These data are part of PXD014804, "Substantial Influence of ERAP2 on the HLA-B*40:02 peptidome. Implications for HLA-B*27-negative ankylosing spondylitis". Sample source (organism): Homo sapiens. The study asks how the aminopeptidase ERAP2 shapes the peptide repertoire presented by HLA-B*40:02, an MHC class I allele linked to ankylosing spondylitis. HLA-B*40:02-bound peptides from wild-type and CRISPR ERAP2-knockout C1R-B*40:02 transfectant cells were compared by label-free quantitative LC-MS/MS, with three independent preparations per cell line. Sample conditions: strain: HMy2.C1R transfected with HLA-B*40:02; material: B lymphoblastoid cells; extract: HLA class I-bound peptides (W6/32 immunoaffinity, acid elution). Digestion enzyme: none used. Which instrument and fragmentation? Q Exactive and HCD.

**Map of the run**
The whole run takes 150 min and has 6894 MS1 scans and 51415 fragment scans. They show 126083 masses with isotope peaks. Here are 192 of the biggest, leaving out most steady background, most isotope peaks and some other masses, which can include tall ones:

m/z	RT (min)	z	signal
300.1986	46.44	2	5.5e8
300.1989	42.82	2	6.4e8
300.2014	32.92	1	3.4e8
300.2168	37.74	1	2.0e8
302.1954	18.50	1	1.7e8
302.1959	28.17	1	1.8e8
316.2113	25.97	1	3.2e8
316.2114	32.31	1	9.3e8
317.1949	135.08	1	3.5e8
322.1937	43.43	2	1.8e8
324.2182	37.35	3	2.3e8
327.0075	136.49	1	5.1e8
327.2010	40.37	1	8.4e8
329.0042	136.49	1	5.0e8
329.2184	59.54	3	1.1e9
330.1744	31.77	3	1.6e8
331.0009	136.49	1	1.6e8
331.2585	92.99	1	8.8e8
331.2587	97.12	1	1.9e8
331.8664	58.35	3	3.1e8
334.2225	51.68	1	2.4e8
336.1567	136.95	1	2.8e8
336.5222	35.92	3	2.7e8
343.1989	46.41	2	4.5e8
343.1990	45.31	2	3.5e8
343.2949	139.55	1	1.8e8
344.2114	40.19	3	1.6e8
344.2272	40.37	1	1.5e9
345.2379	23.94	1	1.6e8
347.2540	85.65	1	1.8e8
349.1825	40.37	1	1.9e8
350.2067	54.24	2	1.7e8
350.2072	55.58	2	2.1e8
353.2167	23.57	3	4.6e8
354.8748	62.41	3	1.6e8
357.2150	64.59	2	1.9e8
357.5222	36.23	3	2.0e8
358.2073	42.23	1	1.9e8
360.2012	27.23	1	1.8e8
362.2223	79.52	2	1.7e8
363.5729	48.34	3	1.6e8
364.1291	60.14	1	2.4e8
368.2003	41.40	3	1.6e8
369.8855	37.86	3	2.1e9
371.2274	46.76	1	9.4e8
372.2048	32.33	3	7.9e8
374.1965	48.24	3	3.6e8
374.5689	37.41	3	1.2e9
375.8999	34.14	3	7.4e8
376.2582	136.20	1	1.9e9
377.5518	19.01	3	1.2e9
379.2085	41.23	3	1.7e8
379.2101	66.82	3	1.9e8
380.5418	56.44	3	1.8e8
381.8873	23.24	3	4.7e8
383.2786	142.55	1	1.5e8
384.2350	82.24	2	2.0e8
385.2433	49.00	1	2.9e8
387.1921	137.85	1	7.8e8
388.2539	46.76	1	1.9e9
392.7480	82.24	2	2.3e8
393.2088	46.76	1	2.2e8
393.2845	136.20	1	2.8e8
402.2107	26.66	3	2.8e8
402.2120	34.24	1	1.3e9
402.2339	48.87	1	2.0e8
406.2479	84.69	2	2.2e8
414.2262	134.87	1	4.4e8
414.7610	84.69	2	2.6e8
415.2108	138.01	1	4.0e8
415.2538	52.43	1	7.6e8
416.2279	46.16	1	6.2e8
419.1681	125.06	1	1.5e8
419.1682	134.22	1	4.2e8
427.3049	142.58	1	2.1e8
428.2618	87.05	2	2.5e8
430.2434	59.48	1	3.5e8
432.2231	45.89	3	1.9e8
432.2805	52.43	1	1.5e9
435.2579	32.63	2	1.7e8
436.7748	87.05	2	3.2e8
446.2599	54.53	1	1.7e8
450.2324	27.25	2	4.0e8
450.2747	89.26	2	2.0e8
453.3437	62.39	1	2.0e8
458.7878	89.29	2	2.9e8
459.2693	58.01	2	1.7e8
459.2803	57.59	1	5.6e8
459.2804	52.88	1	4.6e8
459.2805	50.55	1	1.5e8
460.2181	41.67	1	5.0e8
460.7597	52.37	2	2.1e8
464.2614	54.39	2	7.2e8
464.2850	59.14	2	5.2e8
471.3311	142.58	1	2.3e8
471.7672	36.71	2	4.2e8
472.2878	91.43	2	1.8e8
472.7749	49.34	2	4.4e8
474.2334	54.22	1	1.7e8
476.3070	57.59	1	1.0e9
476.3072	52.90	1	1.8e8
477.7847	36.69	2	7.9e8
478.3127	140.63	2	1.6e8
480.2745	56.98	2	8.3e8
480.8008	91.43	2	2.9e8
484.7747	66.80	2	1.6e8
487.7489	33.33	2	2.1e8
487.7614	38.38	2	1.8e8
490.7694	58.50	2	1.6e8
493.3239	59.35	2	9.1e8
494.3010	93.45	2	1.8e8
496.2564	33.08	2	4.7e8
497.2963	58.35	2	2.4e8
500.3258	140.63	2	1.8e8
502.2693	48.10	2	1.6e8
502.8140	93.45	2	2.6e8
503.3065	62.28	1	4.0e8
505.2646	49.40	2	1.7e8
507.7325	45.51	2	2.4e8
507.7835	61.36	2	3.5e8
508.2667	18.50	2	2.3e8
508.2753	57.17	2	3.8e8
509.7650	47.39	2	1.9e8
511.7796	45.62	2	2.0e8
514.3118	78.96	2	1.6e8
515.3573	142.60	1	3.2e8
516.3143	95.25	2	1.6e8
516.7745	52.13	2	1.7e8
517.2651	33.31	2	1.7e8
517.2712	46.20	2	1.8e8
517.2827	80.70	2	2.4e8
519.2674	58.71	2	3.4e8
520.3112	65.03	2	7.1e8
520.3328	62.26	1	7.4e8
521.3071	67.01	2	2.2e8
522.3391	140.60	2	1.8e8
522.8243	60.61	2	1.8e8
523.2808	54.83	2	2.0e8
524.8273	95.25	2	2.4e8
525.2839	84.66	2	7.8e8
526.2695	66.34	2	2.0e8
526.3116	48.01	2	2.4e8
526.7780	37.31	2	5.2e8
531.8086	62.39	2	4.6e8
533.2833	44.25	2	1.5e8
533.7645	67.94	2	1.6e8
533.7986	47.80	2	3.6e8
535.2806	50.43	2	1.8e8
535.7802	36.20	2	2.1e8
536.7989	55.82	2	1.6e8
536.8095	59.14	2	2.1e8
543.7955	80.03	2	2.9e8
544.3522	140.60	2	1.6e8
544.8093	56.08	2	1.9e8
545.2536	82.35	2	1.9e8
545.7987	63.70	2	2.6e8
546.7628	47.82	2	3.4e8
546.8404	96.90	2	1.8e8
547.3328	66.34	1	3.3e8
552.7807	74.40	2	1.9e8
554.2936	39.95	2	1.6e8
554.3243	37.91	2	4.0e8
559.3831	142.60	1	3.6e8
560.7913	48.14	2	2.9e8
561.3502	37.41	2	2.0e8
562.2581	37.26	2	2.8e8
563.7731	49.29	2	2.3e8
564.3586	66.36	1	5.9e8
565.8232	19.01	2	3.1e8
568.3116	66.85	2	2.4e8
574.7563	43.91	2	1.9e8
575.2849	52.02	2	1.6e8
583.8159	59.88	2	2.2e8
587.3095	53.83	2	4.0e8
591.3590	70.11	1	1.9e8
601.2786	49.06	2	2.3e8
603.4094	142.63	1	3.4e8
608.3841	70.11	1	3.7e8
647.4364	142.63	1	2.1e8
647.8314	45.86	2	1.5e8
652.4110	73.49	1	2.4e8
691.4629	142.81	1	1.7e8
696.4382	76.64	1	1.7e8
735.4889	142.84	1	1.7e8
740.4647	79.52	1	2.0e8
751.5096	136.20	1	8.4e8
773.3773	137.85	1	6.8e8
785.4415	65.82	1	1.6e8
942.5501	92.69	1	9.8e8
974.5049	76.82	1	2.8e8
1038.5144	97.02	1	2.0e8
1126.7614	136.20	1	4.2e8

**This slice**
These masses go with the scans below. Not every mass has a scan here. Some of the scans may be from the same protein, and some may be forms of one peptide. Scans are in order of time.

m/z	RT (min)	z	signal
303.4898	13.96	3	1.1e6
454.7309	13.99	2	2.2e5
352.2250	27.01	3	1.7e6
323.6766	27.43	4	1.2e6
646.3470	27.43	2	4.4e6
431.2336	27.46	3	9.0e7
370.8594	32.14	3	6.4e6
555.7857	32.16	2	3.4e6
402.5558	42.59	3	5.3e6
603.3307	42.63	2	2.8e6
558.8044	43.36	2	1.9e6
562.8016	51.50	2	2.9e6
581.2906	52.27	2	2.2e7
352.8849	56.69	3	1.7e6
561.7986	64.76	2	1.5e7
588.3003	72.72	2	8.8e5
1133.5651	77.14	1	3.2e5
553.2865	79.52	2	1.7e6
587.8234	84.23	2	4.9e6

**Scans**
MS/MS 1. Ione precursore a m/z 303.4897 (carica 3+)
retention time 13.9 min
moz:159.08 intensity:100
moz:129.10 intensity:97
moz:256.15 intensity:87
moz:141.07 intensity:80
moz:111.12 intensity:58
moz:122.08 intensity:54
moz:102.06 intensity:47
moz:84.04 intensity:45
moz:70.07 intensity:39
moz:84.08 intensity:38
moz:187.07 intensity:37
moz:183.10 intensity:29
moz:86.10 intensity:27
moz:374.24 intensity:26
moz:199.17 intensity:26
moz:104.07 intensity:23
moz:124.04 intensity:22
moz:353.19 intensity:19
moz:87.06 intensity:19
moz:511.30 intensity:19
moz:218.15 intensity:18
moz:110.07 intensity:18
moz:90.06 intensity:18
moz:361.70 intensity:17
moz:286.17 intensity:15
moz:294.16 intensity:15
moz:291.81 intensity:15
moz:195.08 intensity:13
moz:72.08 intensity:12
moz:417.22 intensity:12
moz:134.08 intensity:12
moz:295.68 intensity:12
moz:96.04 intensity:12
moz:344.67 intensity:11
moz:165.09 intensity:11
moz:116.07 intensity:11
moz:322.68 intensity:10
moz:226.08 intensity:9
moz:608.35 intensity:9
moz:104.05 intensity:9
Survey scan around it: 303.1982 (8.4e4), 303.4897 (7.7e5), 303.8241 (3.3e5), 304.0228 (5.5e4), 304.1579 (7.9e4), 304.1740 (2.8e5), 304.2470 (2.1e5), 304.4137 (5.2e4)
Ions assigned: 70.07 immonium P, 72.08 immonium V, 84.04 immonium E-H2O, 84.08 immonium K-NH3, 87.06 immonium N, 90.06 y1, 102.06 immonium E, 110.07 immonium H, 159.08 a2, 187.07 b2, 218.15 y2, 256.15 y5++, 294.16 int. HGV, 353.19 y7-NH3++, 361.70 y7++, 374.24 y4, 417.22 y8-H2O++, 511.30 y5, 608.35 y6
Rank 1: GENPHGVKA
Confidence in the match: confident
From: Prolyl 3-hydroxylase 2 (P3H2, Q8IVL5)

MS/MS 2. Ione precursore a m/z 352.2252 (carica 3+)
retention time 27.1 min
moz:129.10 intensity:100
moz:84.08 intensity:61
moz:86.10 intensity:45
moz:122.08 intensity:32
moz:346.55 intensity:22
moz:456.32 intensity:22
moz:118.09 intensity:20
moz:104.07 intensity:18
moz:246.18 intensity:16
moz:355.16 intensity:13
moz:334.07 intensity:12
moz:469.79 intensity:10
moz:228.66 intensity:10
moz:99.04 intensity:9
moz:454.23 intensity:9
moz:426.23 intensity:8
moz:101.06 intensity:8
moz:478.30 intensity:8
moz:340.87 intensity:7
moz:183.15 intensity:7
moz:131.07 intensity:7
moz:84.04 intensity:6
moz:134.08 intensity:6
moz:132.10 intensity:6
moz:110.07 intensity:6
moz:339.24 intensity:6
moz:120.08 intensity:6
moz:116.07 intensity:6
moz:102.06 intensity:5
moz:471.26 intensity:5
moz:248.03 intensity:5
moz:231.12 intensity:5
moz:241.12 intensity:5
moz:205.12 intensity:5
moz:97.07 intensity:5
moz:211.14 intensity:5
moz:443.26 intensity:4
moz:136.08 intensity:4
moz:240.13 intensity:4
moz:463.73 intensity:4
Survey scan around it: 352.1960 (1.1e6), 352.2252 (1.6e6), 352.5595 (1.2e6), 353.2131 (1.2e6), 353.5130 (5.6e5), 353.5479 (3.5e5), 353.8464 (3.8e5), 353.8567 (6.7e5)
Ions assigned: 84.04 immonium E-H2O, 84.08 immonium K-NH3, 86.10 immonium L/I, 102.06 immonium E, 118.09 y1, 228.66 y4++, 240.13 b2-H2O, 241.12 b2-NH3, 246.18 y2, 339.24 int. KPI, 346.55 parent-NH3+++, 355.16 b3-NH3, 443.26 a4, 454.23 b4-NH3, 456.32 y4, 471.26 b4
Rank 1: KENVKPIKV
Confidence in the match: confident
From: Remodeling and spacing factor 1 (RSF1, Q96T23)

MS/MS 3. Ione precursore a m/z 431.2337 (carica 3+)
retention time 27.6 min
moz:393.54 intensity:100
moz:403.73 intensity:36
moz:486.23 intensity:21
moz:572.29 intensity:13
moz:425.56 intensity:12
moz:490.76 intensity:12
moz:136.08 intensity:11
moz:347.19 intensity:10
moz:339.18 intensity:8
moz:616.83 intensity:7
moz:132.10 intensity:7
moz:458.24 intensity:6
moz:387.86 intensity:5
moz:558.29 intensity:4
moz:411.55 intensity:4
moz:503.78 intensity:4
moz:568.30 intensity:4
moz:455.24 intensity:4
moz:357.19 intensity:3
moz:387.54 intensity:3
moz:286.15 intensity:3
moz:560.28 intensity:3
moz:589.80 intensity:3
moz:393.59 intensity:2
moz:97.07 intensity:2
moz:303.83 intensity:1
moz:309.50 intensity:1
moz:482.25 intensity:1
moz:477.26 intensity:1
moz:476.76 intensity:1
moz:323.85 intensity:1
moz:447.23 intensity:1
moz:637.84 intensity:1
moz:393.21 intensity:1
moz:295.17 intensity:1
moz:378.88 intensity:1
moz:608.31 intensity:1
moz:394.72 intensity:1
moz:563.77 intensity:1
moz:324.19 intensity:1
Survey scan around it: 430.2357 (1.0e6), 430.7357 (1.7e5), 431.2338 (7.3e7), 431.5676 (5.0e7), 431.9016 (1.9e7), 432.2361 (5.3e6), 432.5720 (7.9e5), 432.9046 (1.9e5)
Ions assigned: 132.10 y1, 136.08 immonium Y, 286.15 b2, 295.17 y2, 357.19 b3, 403.73 y6++, 425.56 parent-NH3+++, 455.24 b7-NH3++, 458.24 a4, 486.23 b4, 490.76 b8-NH3++, 503.78 y8++, 568.30 y9++, 572.29 b9-NH3++
Rank 1: REAEQRRAYL
Confidence in the match: confident
From: HLA class I histocompatibility antigen, B alpha chain (HLA-B, P01889)

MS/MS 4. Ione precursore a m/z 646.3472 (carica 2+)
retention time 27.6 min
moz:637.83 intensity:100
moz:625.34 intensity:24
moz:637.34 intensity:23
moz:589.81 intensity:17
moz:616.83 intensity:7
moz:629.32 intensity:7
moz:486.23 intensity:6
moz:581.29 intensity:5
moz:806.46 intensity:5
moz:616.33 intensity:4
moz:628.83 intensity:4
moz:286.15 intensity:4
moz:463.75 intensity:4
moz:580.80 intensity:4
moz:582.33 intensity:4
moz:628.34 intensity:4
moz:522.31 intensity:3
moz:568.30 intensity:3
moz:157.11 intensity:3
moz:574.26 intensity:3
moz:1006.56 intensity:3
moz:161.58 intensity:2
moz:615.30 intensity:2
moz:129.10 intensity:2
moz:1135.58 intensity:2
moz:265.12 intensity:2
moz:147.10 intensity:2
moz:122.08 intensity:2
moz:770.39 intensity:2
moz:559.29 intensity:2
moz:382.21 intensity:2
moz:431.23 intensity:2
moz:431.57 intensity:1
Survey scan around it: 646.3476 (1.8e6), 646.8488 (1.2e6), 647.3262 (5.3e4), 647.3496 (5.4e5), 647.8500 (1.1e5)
Same neutral mass as scan 3, at another charge and at about the same time. Recurring here: scan 3's b2, b4 and y9++.
Ions assigned: 286.15 b2, 463.75 b7++, 486.23 b4, 522.31 y4, 559.29 y9-H2O++, 568.30 y9++, 580.80 b9++, 581.29 b9++ isotope, 637.34 parent-H2O++, 637.83 parent-NH3++, 770.39 b6, 806.46 y6, 1006.56 y8, 1135.58 y9
Rank 1: REAEQRRAYL
Confidence in the match: confident
From: HLA class I histocompatibility antigen, B alpha chain (HLA-B, P01889)

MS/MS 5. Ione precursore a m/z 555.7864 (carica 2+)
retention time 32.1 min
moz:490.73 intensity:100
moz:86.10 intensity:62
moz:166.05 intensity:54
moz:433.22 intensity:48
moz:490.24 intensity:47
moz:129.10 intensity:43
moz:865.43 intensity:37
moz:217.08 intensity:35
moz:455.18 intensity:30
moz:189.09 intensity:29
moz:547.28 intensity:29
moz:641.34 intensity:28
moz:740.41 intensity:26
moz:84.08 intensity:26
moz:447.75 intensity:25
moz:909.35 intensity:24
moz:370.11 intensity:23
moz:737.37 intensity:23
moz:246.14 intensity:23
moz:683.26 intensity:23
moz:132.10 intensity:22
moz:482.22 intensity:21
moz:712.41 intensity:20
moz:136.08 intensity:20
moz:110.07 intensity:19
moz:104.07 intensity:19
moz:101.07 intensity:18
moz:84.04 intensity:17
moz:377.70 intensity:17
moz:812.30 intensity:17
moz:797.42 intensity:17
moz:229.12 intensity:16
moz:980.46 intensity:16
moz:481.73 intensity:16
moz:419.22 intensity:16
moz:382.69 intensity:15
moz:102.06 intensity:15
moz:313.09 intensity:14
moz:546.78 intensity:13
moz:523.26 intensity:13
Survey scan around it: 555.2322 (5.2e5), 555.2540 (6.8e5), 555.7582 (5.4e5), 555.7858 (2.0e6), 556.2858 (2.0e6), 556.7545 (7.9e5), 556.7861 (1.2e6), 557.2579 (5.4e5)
Ions assigned: 84.04 immonium E-H2O, 86.10 immonium L/I, 101.07 immonium Q, 102.06 immonium E, 110.07 immonium H, 132.10 y1, 189.09 a2, 217.08 b2, 229.12 y2-NH3, 246.14 y2, 433.22 b7++, 447.75 y7++, 481.73 b8-NH3++, 490.24 b8++, 547.28 parent-NH3++, 737.37 b6, 740.41 y6-NH3, 865.43 b7
Rank 1: SEHRNLQNL
Confidence in the match: confident
From: Clathrin heavy chain 1 (CLTC, Q00610) (or a close relative)

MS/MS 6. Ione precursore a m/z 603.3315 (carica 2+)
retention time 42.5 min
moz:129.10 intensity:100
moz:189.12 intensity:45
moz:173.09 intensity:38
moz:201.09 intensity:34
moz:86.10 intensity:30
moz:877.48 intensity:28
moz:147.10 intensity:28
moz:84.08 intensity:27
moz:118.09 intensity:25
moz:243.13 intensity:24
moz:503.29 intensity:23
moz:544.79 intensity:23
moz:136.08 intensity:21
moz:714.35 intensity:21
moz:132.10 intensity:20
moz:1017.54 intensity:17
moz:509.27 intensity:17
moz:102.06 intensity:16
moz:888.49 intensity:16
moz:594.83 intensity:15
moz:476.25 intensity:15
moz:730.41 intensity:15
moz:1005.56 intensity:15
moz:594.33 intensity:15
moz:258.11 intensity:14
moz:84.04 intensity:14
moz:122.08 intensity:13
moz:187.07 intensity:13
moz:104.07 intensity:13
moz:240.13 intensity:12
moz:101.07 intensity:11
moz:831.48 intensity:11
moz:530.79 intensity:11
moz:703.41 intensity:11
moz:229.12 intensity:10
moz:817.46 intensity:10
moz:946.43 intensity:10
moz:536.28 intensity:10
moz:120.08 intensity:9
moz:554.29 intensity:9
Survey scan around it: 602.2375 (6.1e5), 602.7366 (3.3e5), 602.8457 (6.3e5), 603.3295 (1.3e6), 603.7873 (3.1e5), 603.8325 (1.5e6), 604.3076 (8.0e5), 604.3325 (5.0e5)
Ions assigned: 84.04 immonium E-H2O, 84.08 immonium K-NH3, 101.07 immonium Q, 102.06 immonium E, 118.09 y1, 120.08 immonium F, 173.09 a2, 187.07 int. GE, 189.12 y2, 201.09 b2, 258.11 int. GEA, 476.25 b4, 503.29 y9++, 509.27 b9++, 536.28 b10-NH3++, 544.79 b10++, 594.33 parent-H2O++, 594.83 parent-H2O++ isotope, 703.41 b6, 730.41 y7, 831.48 b7, 877.48 y8, 888.49 b8, 1017.54 b9
Rank 1: AEKFKVQGEAV
Confidence in the match: confident
From: Nascent polypeptide-associated complex subunit alpha (NACA, Q13765) (or a close relative)

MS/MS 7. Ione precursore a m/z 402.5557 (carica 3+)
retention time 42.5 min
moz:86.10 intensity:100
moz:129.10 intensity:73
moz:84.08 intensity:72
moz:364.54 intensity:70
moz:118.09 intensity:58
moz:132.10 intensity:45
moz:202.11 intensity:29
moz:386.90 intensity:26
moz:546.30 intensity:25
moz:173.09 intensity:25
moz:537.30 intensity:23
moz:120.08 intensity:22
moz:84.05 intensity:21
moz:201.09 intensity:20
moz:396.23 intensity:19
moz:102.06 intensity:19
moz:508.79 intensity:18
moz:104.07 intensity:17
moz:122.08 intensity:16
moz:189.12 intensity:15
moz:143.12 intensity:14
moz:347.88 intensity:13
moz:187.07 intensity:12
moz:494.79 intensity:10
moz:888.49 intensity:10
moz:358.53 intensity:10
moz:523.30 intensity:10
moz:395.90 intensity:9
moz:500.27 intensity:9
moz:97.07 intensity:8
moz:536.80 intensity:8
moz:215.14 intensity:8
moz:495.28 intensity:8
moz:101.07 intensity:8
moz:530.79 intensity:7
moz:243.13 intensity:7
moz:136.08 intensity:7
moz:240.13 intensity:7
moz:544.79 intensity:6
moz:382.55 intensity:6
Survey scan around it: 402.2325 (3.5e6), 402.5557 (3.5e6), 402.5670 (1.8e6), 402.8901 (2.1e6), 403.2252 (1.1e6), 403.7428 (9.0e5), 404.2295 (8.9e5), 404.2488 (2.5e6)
The same neutral mass as scan 6, at another charge and at about the same time. Shared peaks include that scan's b2, b8, b10++, y1 and y2.
Ions assigned: 84.05 immonium E-H2O, 84.08 immonium K-NH3, 101.07 immonium Q, 102.06 immonium E, 118.09 y1, 120.08 immonium F, 173.09 a2, 189.12 y2, 201.09 b2, 500.27 b9-H2O++, 544.79 b10++, 888.49 b8
Rank 1: AEKFKVQGEAV
Confidence in the match: probable
From: Nascent polypeptide-associated complex subunit alpha (NACA, Q13765) (or a close relative)

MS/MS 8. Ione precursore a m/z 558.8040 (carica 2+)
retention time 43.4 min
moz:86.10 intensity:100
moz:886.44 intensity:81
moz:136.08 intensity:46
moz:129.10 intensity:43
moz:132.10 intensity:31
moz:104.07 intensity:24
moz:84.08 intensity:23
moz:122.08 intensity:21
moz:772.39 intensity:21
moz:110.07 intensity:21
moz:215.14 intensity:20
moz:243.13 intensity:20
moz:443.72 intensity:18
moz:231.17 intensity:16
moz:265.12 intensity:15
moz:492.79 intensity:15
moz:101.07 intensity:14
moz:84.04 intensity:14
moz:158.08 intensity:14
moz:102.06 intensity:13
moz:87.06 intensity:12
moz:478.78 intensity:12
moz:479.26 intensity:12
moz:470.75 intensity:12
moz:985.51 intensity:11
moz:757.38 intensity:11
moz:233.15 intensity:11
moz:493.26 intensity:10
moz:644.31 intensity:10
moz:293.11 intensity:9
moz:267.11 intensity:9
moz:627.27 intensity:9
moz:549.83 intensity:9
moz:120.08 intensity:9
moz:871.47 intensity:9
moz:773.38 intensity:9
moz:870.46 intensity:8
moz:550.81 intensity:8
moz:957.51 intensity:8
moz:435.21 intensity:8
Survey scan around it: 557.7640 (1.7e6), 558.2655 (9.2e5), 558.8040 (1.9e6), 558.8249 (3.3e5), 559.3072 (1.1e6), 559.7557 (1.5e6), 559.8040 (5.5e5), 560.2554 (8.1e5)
Ions assigned: 84.04 immonium E-H2O, 86.10 immonium L/I, 87.06 immonium N, 102.06 immonium E, 132.10 y1, 215.14 a2, 231.17 y2, 243.13 b2, 435.21 b8-NH3++, 443.72 b8++, 493.26 b9++, 772.39 b7, 886.44 b8, 957.51 a9, 985.51 b9
Rank 1: LENRSTANVL
Confidence in the match: likely
From: Remodeling and spacing factor 1 (RSF1, Q96T23), if the peptide is right

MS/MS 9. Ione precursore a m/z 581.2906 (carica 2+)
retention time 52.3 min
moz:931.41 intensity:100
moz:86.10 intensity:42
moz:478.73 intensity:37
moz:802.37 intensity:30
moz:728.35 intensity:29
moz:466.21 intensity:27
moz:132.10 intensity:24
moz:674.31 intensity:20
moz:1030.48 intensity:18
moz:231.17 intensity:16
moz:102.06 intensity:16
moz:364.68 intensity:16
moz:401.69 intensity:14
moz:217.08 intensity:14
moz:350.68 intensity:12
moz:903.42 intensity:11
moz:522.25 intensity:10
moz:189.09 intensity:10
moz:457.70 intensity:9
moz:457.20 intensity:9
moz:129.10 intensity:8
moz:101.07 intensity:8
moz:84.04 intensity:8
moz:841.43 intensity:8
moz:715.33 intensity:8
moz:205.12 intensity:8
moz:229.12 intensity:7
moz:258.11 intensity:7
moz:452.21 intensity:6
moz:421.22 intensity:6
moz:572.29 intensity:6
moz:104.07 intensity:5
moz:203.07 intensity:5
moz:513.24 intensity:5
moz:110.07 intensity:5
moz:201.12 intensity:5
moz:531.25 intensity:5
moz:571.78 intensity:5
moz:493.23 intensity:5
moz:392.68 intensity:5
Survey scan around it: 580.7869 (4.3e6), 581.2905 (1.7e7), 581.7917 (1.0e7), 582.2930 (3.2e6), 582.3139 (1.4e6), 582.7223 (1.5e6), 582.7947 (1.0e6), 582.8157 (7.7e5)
Ions assigned: 84.04 immonium E-H2O, 86.10 immonium L/I, 101.07 immonium Q, 102.06 immonium E, 132.10 y1, 189.09 a2, 201.12 int. EV-CO, 217.08 b2, 229.12 int. EV, 231.17 y2, 258.11 int. QE, 392.68 b7-H2O++, 401.69 b7++, 457.20 b8-H2O++, 457.70 b8-NH3++, 466.21 b8++, 572.29 parent-H2O++, 674.31 b6, 802.37 b7, 903.42 a8, 931.41 b8, 1030.48 b9
Rank 1: SEDRSVQEVL
Confidence in the match: possible
Close rivals: DSDRSLQEVL - unlikely
More than one peptide fits the precursor and some of the fragments.
From: Origin recognition complex subunit 4 (ORC4, O43929), if the peptide is right

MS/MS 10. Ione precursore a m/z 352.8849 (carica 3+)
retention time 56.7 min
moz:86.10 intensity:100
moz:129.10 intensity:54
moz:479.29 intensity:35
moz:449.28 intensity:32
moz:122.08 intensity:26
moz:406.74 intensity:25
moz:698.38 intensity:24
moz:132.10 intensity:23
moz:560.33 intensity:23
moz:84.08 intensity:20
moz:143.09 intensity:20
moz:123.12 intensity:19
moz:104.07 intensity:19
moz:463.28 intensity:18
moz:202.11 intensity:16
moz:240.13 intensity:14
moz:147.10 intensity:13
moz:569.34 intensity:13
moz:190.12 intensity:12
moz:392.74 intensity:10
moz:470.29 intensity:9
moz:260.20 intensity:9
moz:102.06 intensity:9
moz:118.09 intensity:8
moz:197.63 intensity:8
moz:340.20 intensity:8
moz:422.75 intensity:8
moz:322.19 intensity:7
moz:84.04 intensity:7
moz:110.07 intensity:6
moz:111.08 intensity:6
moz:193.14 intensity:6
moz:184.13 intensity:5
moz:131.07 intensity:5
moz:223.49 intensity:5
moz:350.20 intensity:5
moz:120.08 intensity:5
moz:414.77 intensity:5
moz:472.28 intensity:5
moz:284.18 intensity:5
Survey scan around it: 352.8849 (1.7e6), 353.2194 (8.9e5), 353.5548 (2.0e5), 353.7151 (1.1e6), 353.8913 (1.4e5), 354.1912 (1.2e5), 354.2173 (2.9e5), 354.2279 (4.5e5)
Ions assigned: 84.04 immonium E-H2O, 84.08 immonium K-NH3, 86.10 immonium L/I, 102.06 immonium E, 132.10 y1, 260.20 y2, 414.77 y7++, 470.29 y8-H2O++, 479.29 y8++
Rank 1: VERLGLEKL
Confidence in the match: confident
From: NF-kappa-B essential modulator (IKBKG, Q9Y6K9)

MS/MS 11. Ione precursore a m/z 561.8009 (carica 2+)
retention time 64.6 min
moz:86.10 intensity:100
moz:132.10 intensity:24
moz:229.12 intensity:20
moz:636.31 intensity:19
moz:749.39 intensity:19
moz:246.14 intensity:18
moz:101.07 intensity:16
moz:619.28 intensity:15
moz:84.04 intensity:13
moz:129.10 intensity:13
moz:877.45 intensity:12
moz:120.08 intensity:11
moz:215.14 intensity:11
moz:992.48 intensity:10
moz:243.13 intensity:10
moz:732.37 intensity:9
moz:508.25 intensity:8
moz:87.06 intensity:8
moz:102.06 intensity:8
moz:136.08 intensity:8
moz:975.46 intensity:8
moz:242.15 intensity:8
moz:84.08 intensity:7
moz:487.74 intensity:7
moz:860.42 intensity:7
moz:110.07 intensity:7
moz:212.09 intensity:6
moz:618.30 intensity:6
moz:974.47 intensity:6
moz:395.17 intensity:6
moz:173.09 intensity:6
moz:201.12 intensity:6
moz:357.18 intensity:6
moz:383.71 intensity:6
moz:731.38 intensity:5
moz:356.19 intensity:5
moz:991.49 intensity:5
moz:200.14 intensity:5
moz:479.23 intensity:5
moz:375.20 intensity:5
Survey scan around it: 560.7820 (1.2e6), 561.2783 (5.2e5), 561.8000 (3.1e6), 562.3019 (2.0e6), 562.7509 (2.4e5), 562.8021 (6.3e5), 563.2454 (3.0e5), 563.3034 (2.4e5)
Ions assigned: 84.04 immonium E-H2O, 86.10 immonium L/I, 87.06 immonium N, 101.07 a1, 102.06 immonium E, 110.07 immonium H, 132.10 y1, 229.12 y2-NH3, 242.15 int. LQ, 246.14 y2, 356.19 y3-H2O, 357.18 y3-NH3, 375.20 b6++, 395.17 b3, 487.74 b8-NH3++, 508.25 b4, 618.30 b5-H2O, 619.28 b5-NH3, 636.31 b5, 731.38 b6-H2O, 732.37 b6-NH3, 749.39 b6, 860.42 b7-NH3, 877.45 b7, 974.47 b8-NH3, 991.49 b8
Rank 1: QEHLQLQNL
Confidence in the match: confident
From: Clathrin heavy chain 1 (CLTC, Q00610)

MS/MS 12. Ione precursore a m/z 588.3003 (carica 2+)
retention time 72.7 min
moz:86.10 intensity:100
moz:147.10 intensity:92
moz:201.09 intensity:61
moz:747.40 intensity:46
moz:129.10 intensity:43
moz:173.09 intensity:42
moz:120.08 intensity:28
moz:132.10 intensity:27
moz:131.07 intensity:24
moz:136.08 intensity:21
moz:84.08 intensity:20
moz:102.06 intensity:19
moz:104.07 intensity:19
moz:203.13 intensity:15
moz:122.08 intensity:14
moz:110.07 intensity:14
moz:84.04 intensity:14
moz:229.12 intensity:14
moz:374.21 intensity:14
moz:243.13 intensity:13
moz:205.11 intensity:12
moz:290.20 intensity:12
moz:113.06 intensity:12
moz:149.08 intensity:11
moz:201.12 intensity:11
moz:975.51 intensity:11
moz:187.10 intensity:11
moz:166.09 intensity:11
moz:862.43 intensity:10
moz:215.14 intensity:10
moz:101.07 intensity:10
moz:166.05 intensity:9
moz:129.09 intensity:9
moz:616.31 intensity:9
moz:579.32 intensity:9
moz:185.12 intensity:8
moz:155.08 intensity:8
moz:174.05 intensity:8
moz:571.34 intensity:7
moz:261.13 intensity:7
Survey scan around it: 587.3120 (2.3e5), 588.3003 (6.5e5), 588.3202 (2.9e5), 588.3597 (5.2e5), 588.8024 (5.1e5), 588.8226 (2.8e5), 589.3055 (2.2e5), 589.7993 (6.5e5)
Ions assigned: 84.04 immonium E-H2O, 84.08 immonium K-NH3, 86.10 immonium L/I, 102.06 immonium E, 120.08 immonium F, 132.10 y1, 173.09 a2, 201.09 b2, 201.12 int. LD-CO, 215.14 int. EL-CO, 229.12 int. LD, 243.13 int. EL, 374.21 y6++, 616.31 int. PEFNK, 747.40 y6, 862.43 y7, 975.51 y8
Rank 1: AELDPEFNKL
Confidence in the match: probable
From: ATPase family AAA domain-containing protein 2B (ATAD2B, Q9ULI0)

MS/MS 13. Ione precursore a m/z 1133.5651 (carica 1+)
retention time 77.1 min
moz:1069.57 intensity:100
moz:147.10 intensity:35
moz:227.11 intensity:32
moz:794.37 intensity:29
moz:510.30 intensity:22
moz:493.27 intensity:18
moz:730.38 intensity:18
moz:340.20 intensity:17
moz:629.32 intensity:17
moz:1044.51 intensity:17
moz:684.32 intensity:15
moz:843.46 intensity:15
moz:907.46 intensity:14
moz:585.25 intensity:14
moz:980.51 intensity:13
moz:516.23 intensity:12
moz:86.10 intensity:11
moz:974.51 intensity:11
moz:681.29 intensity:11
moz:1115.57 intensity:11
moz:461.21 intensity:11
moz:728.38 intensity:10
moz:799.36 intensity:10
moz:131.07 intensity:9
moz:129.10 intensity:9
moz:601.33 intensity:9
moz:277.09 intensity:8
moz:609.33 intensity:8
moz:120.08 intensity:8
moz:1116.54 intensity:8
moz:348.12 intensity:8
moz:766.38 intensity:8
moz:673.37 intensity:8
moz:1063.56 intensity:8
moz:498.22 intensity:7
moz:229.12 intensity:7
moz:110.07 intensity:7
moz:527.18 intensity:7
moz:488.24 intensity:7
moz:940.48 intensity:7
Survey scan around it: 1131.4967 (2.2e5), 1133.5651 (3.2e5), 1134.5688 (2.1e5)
Ions assigned: 86.10 immonium L/I, 110.07 immonium H, 227.11 y2, 340.20 y3, 348.12 b3, 461.21 b4, 510.30 y5, 673.37 y6, 681.29 b6, 730.38 b7-CH4SO, 766.38 a7, 794.37 b7, 843.46 b8-CH4SO, 907.46 b8, 980.51 b9-CH4SO, 1044.51 b9, 1069.57 parent-CH4SO, 1116.54 parent-NH3
Rank 1: AEM(ox)LYGLIHA
Confidence in the match: confident
From: Casein kinase II subunit beta (CSNK2B, P67870)

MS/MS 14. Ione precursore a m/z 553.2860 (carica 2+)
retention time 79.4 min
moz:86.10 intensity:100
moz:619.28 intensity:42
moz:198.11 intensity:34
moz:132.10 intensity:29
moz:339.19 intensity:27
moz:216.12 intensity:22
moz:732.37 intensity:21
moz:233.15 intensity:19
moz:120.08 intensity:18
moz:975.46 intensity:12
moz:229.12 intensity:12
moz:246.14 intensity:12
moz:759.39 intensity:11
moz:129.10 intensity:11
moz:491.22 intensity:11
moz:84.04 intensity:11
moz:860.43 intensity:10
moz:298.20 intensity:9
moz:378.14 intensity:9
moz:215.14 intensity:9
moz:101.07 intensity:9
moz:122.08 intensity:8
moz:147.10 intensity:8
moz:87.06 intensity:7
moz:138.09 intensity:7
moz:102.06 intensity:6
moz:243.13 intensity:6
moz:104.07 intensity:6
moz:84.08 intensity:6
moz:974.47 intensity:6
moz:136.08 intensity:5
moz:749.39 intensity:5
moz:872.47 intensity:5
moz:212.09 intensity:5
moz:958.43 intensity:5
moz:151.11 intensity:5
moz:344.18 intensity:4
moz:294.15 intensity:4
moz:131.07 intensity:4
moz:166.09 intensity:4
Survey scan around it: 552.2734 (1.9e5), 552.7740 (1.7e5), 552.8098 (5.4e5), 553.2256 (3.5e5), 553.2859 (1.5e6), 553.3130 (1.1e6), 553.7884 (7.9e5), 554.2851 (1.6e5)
Against scan 11, this peptide measures about 17.03 Da lighter. Shared peaks include scan 11's y1 and y2. Moved by the same mass: that scan's b3 to 378.14, b4 to 491.22, b5 to 619.28, b6 to 732.37, b7 to 860.43.
Ions assigned: 84.04 a1, 86.10 immonium L/I, 87.06 immonium N, 101.07 immonium Q, 102.06 immonium E, 132.10 y1, 229.12 y2-NH3, 246.14 y2, 378.14 b3, 491.22 b4, 619.28 b5, 732.37 b6, 860.43 b7, 974.47 b8
Rank 1: (pyro)-QEHLQLQNL
Confidence in the match: confident
From: Clathrin heavy chain 1 (CLTC, Q00610)

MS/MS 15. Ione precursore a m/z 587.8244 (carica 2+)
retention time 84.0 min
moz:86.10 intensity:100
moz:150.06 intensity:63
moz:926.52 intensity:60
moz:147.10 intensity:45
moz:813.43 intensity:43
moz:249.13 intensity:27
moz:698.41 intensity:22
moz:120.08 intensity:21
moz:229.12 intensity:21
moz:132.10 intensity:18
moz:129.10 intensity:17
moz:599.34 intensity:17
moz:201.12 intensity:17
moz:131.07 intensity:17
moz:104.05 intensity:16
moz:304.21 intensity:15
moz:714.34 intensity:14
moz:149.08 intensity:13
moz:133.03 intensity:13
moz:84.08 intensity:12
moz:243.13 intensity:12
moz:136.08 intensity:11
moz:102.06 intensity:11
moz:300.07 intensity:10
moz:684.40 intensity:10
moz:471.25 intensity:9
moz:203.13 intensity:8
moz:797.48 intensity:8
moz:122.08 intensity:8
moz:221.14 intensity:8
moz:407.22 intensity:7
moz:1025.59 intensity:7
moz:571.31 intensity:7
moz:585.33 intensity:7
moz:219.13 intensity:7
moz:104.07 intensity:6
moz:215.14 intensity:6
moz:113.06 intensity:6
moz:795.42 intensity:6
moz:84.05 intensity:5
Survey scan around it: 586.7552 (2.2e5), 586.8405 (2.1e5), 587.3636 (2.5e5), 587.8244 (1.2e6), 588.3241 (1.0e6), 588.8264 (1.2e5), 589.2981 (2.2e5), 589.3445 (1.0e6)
Ions assigned: 84.05 immonium E-H2O, 84.08 immonium K-NH3, 86.10 immonium L/I, 102.06 immonium E, 104.05 immonium M, 150.06 y1, 201.12 a2, 215.14 int. IE-CO, 229.12 b2, 243.13 int. IE, 249.13 y2, 407.22 b7++, 471.25 int. DIEL, 571.31 b5, 684.40 b6, 795.42 b7-H2O, 813.43 b7, 926.52 b8, 1025.59 b9
Rank 1: VEVKDIELVM
Confidence in the match: confident
From: Nascent polypeptide-associated complex subunit alpha (NACA, Q13765)

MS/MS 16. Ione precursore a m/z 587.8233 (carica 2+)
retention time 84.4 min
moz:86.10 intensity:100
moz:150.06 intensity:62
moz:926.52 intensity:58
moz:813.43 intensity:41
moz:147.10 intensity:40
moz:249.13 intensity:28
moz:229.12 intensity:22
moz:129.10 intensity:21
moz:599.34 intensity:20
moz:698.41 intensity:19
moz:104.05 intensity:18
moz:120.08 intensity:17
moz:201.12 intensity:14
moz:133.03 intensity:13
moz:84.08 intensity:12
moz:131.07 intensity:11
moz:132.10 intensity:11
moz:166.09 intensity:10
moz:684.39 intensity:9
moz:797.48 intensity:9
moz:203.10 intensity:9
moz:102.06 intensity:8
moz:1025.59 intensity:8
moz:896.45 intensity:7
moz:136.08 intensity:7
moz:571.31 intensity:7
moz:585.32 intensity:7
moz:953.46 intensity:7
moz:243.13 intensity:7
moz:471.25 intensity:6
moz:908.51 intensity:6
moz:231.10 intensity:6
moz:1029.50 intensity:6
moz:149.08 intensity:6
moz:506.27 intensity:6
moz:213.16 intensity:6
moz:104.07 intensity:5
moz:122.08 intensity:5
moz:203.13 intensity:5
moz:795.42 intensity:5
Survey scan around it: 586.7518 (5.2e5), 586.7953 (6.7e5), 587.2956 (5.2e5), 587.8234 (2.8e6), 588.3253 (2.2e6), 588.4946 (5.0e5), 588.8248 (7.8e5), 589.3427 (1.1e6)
Same precursor as scan 15 and at about the same time. Shared peaks include that scan's b2, b5, b6, b7, b8, b9, y1 and y2.
Ions assigned: 84.08 immonium K-NH3, 86.10 immonium L/I, 102.06 immonium E, 104.05 immonium M, 150.06 y1, 201.12 a2, 213.16 int. LV, 229.12 b2, 243.13 int. IE, 249.13 y2, 471.25 int. DIEL, 571.31 b5, 684.39 b6, 795.42 b7-H2O, 813.43 b7, 908.51 b8-H2O, 926.52 b8, 1025.59 b9
Rank 1: VEVKDIELVM
Confidence in the match: confident
From: Nascent polypeptide-associated complex subunit alpha (NACA, Q13765)

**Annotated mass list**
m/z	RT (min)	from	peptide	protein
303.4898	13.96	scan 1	GENPHGVKA	P3H2
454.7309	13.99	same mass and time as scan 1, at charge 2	GENPHGVKA	P3H2
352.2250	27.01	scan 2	KENVKPIKV	RSF1
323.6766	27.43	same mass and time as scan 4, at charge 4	REAEQRRAYL	HLA-B
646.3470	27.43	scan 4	REAEQRRAYL	HLA-B
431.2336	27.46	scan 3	REAEQRRAYL	HLA-B
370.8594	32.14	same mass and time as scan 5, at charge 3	SEHRNLQNL	CLTC (or a close relative)
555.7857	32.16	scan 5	SEHRNLQNL	CLTC (or a close relative)
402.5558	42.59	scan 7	AEKFKVQGEAV	NACA (or a close relative)
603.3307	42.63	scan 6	AEKFKVQGEAV	NACA (or a close relative)
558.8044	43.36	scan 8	LENRSTANVL (uncertain)	RSF1, if the peptide is right
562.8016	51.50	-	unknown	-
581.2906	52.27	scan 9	SEDRSVQEVL (uncertain)	ORC4, if the peptide is right
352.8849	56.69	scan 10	VERLGLEKL	IKBKG
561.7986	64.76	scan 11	QEHLQLQNL	CLTC
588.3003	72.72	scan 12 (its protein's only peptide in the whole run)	AELDPEFNKL	ATAD2B (rests on one peptide)
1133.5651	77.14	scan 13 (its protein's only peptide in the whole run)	AEM(ox)LYGLIHA	CSNK2B (rests on one peptide)
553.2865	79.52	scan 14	(pyro)-QEHLQLQNL	CLTC
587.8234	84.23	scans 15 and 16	VEVKDIELVM	NACA

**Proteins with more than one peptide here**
- Scans 5, 11 and 14: 2 peptides of Clathrin heavy chain 1 (CLTC, Q00610). These scans cover residues 10-18 and 1019-1027 of its 1675 residues. 1 of the peptides could also come from a close relative.
- Scans 6, 7, 15 and 16: 2 peptides of Nascent polypeptide-associated complex subunit alpha (NACA, Q13765). These scans cover residues 140-150 and 176-185 of its 215 residues. 1 of the peptides could also come from a close relative.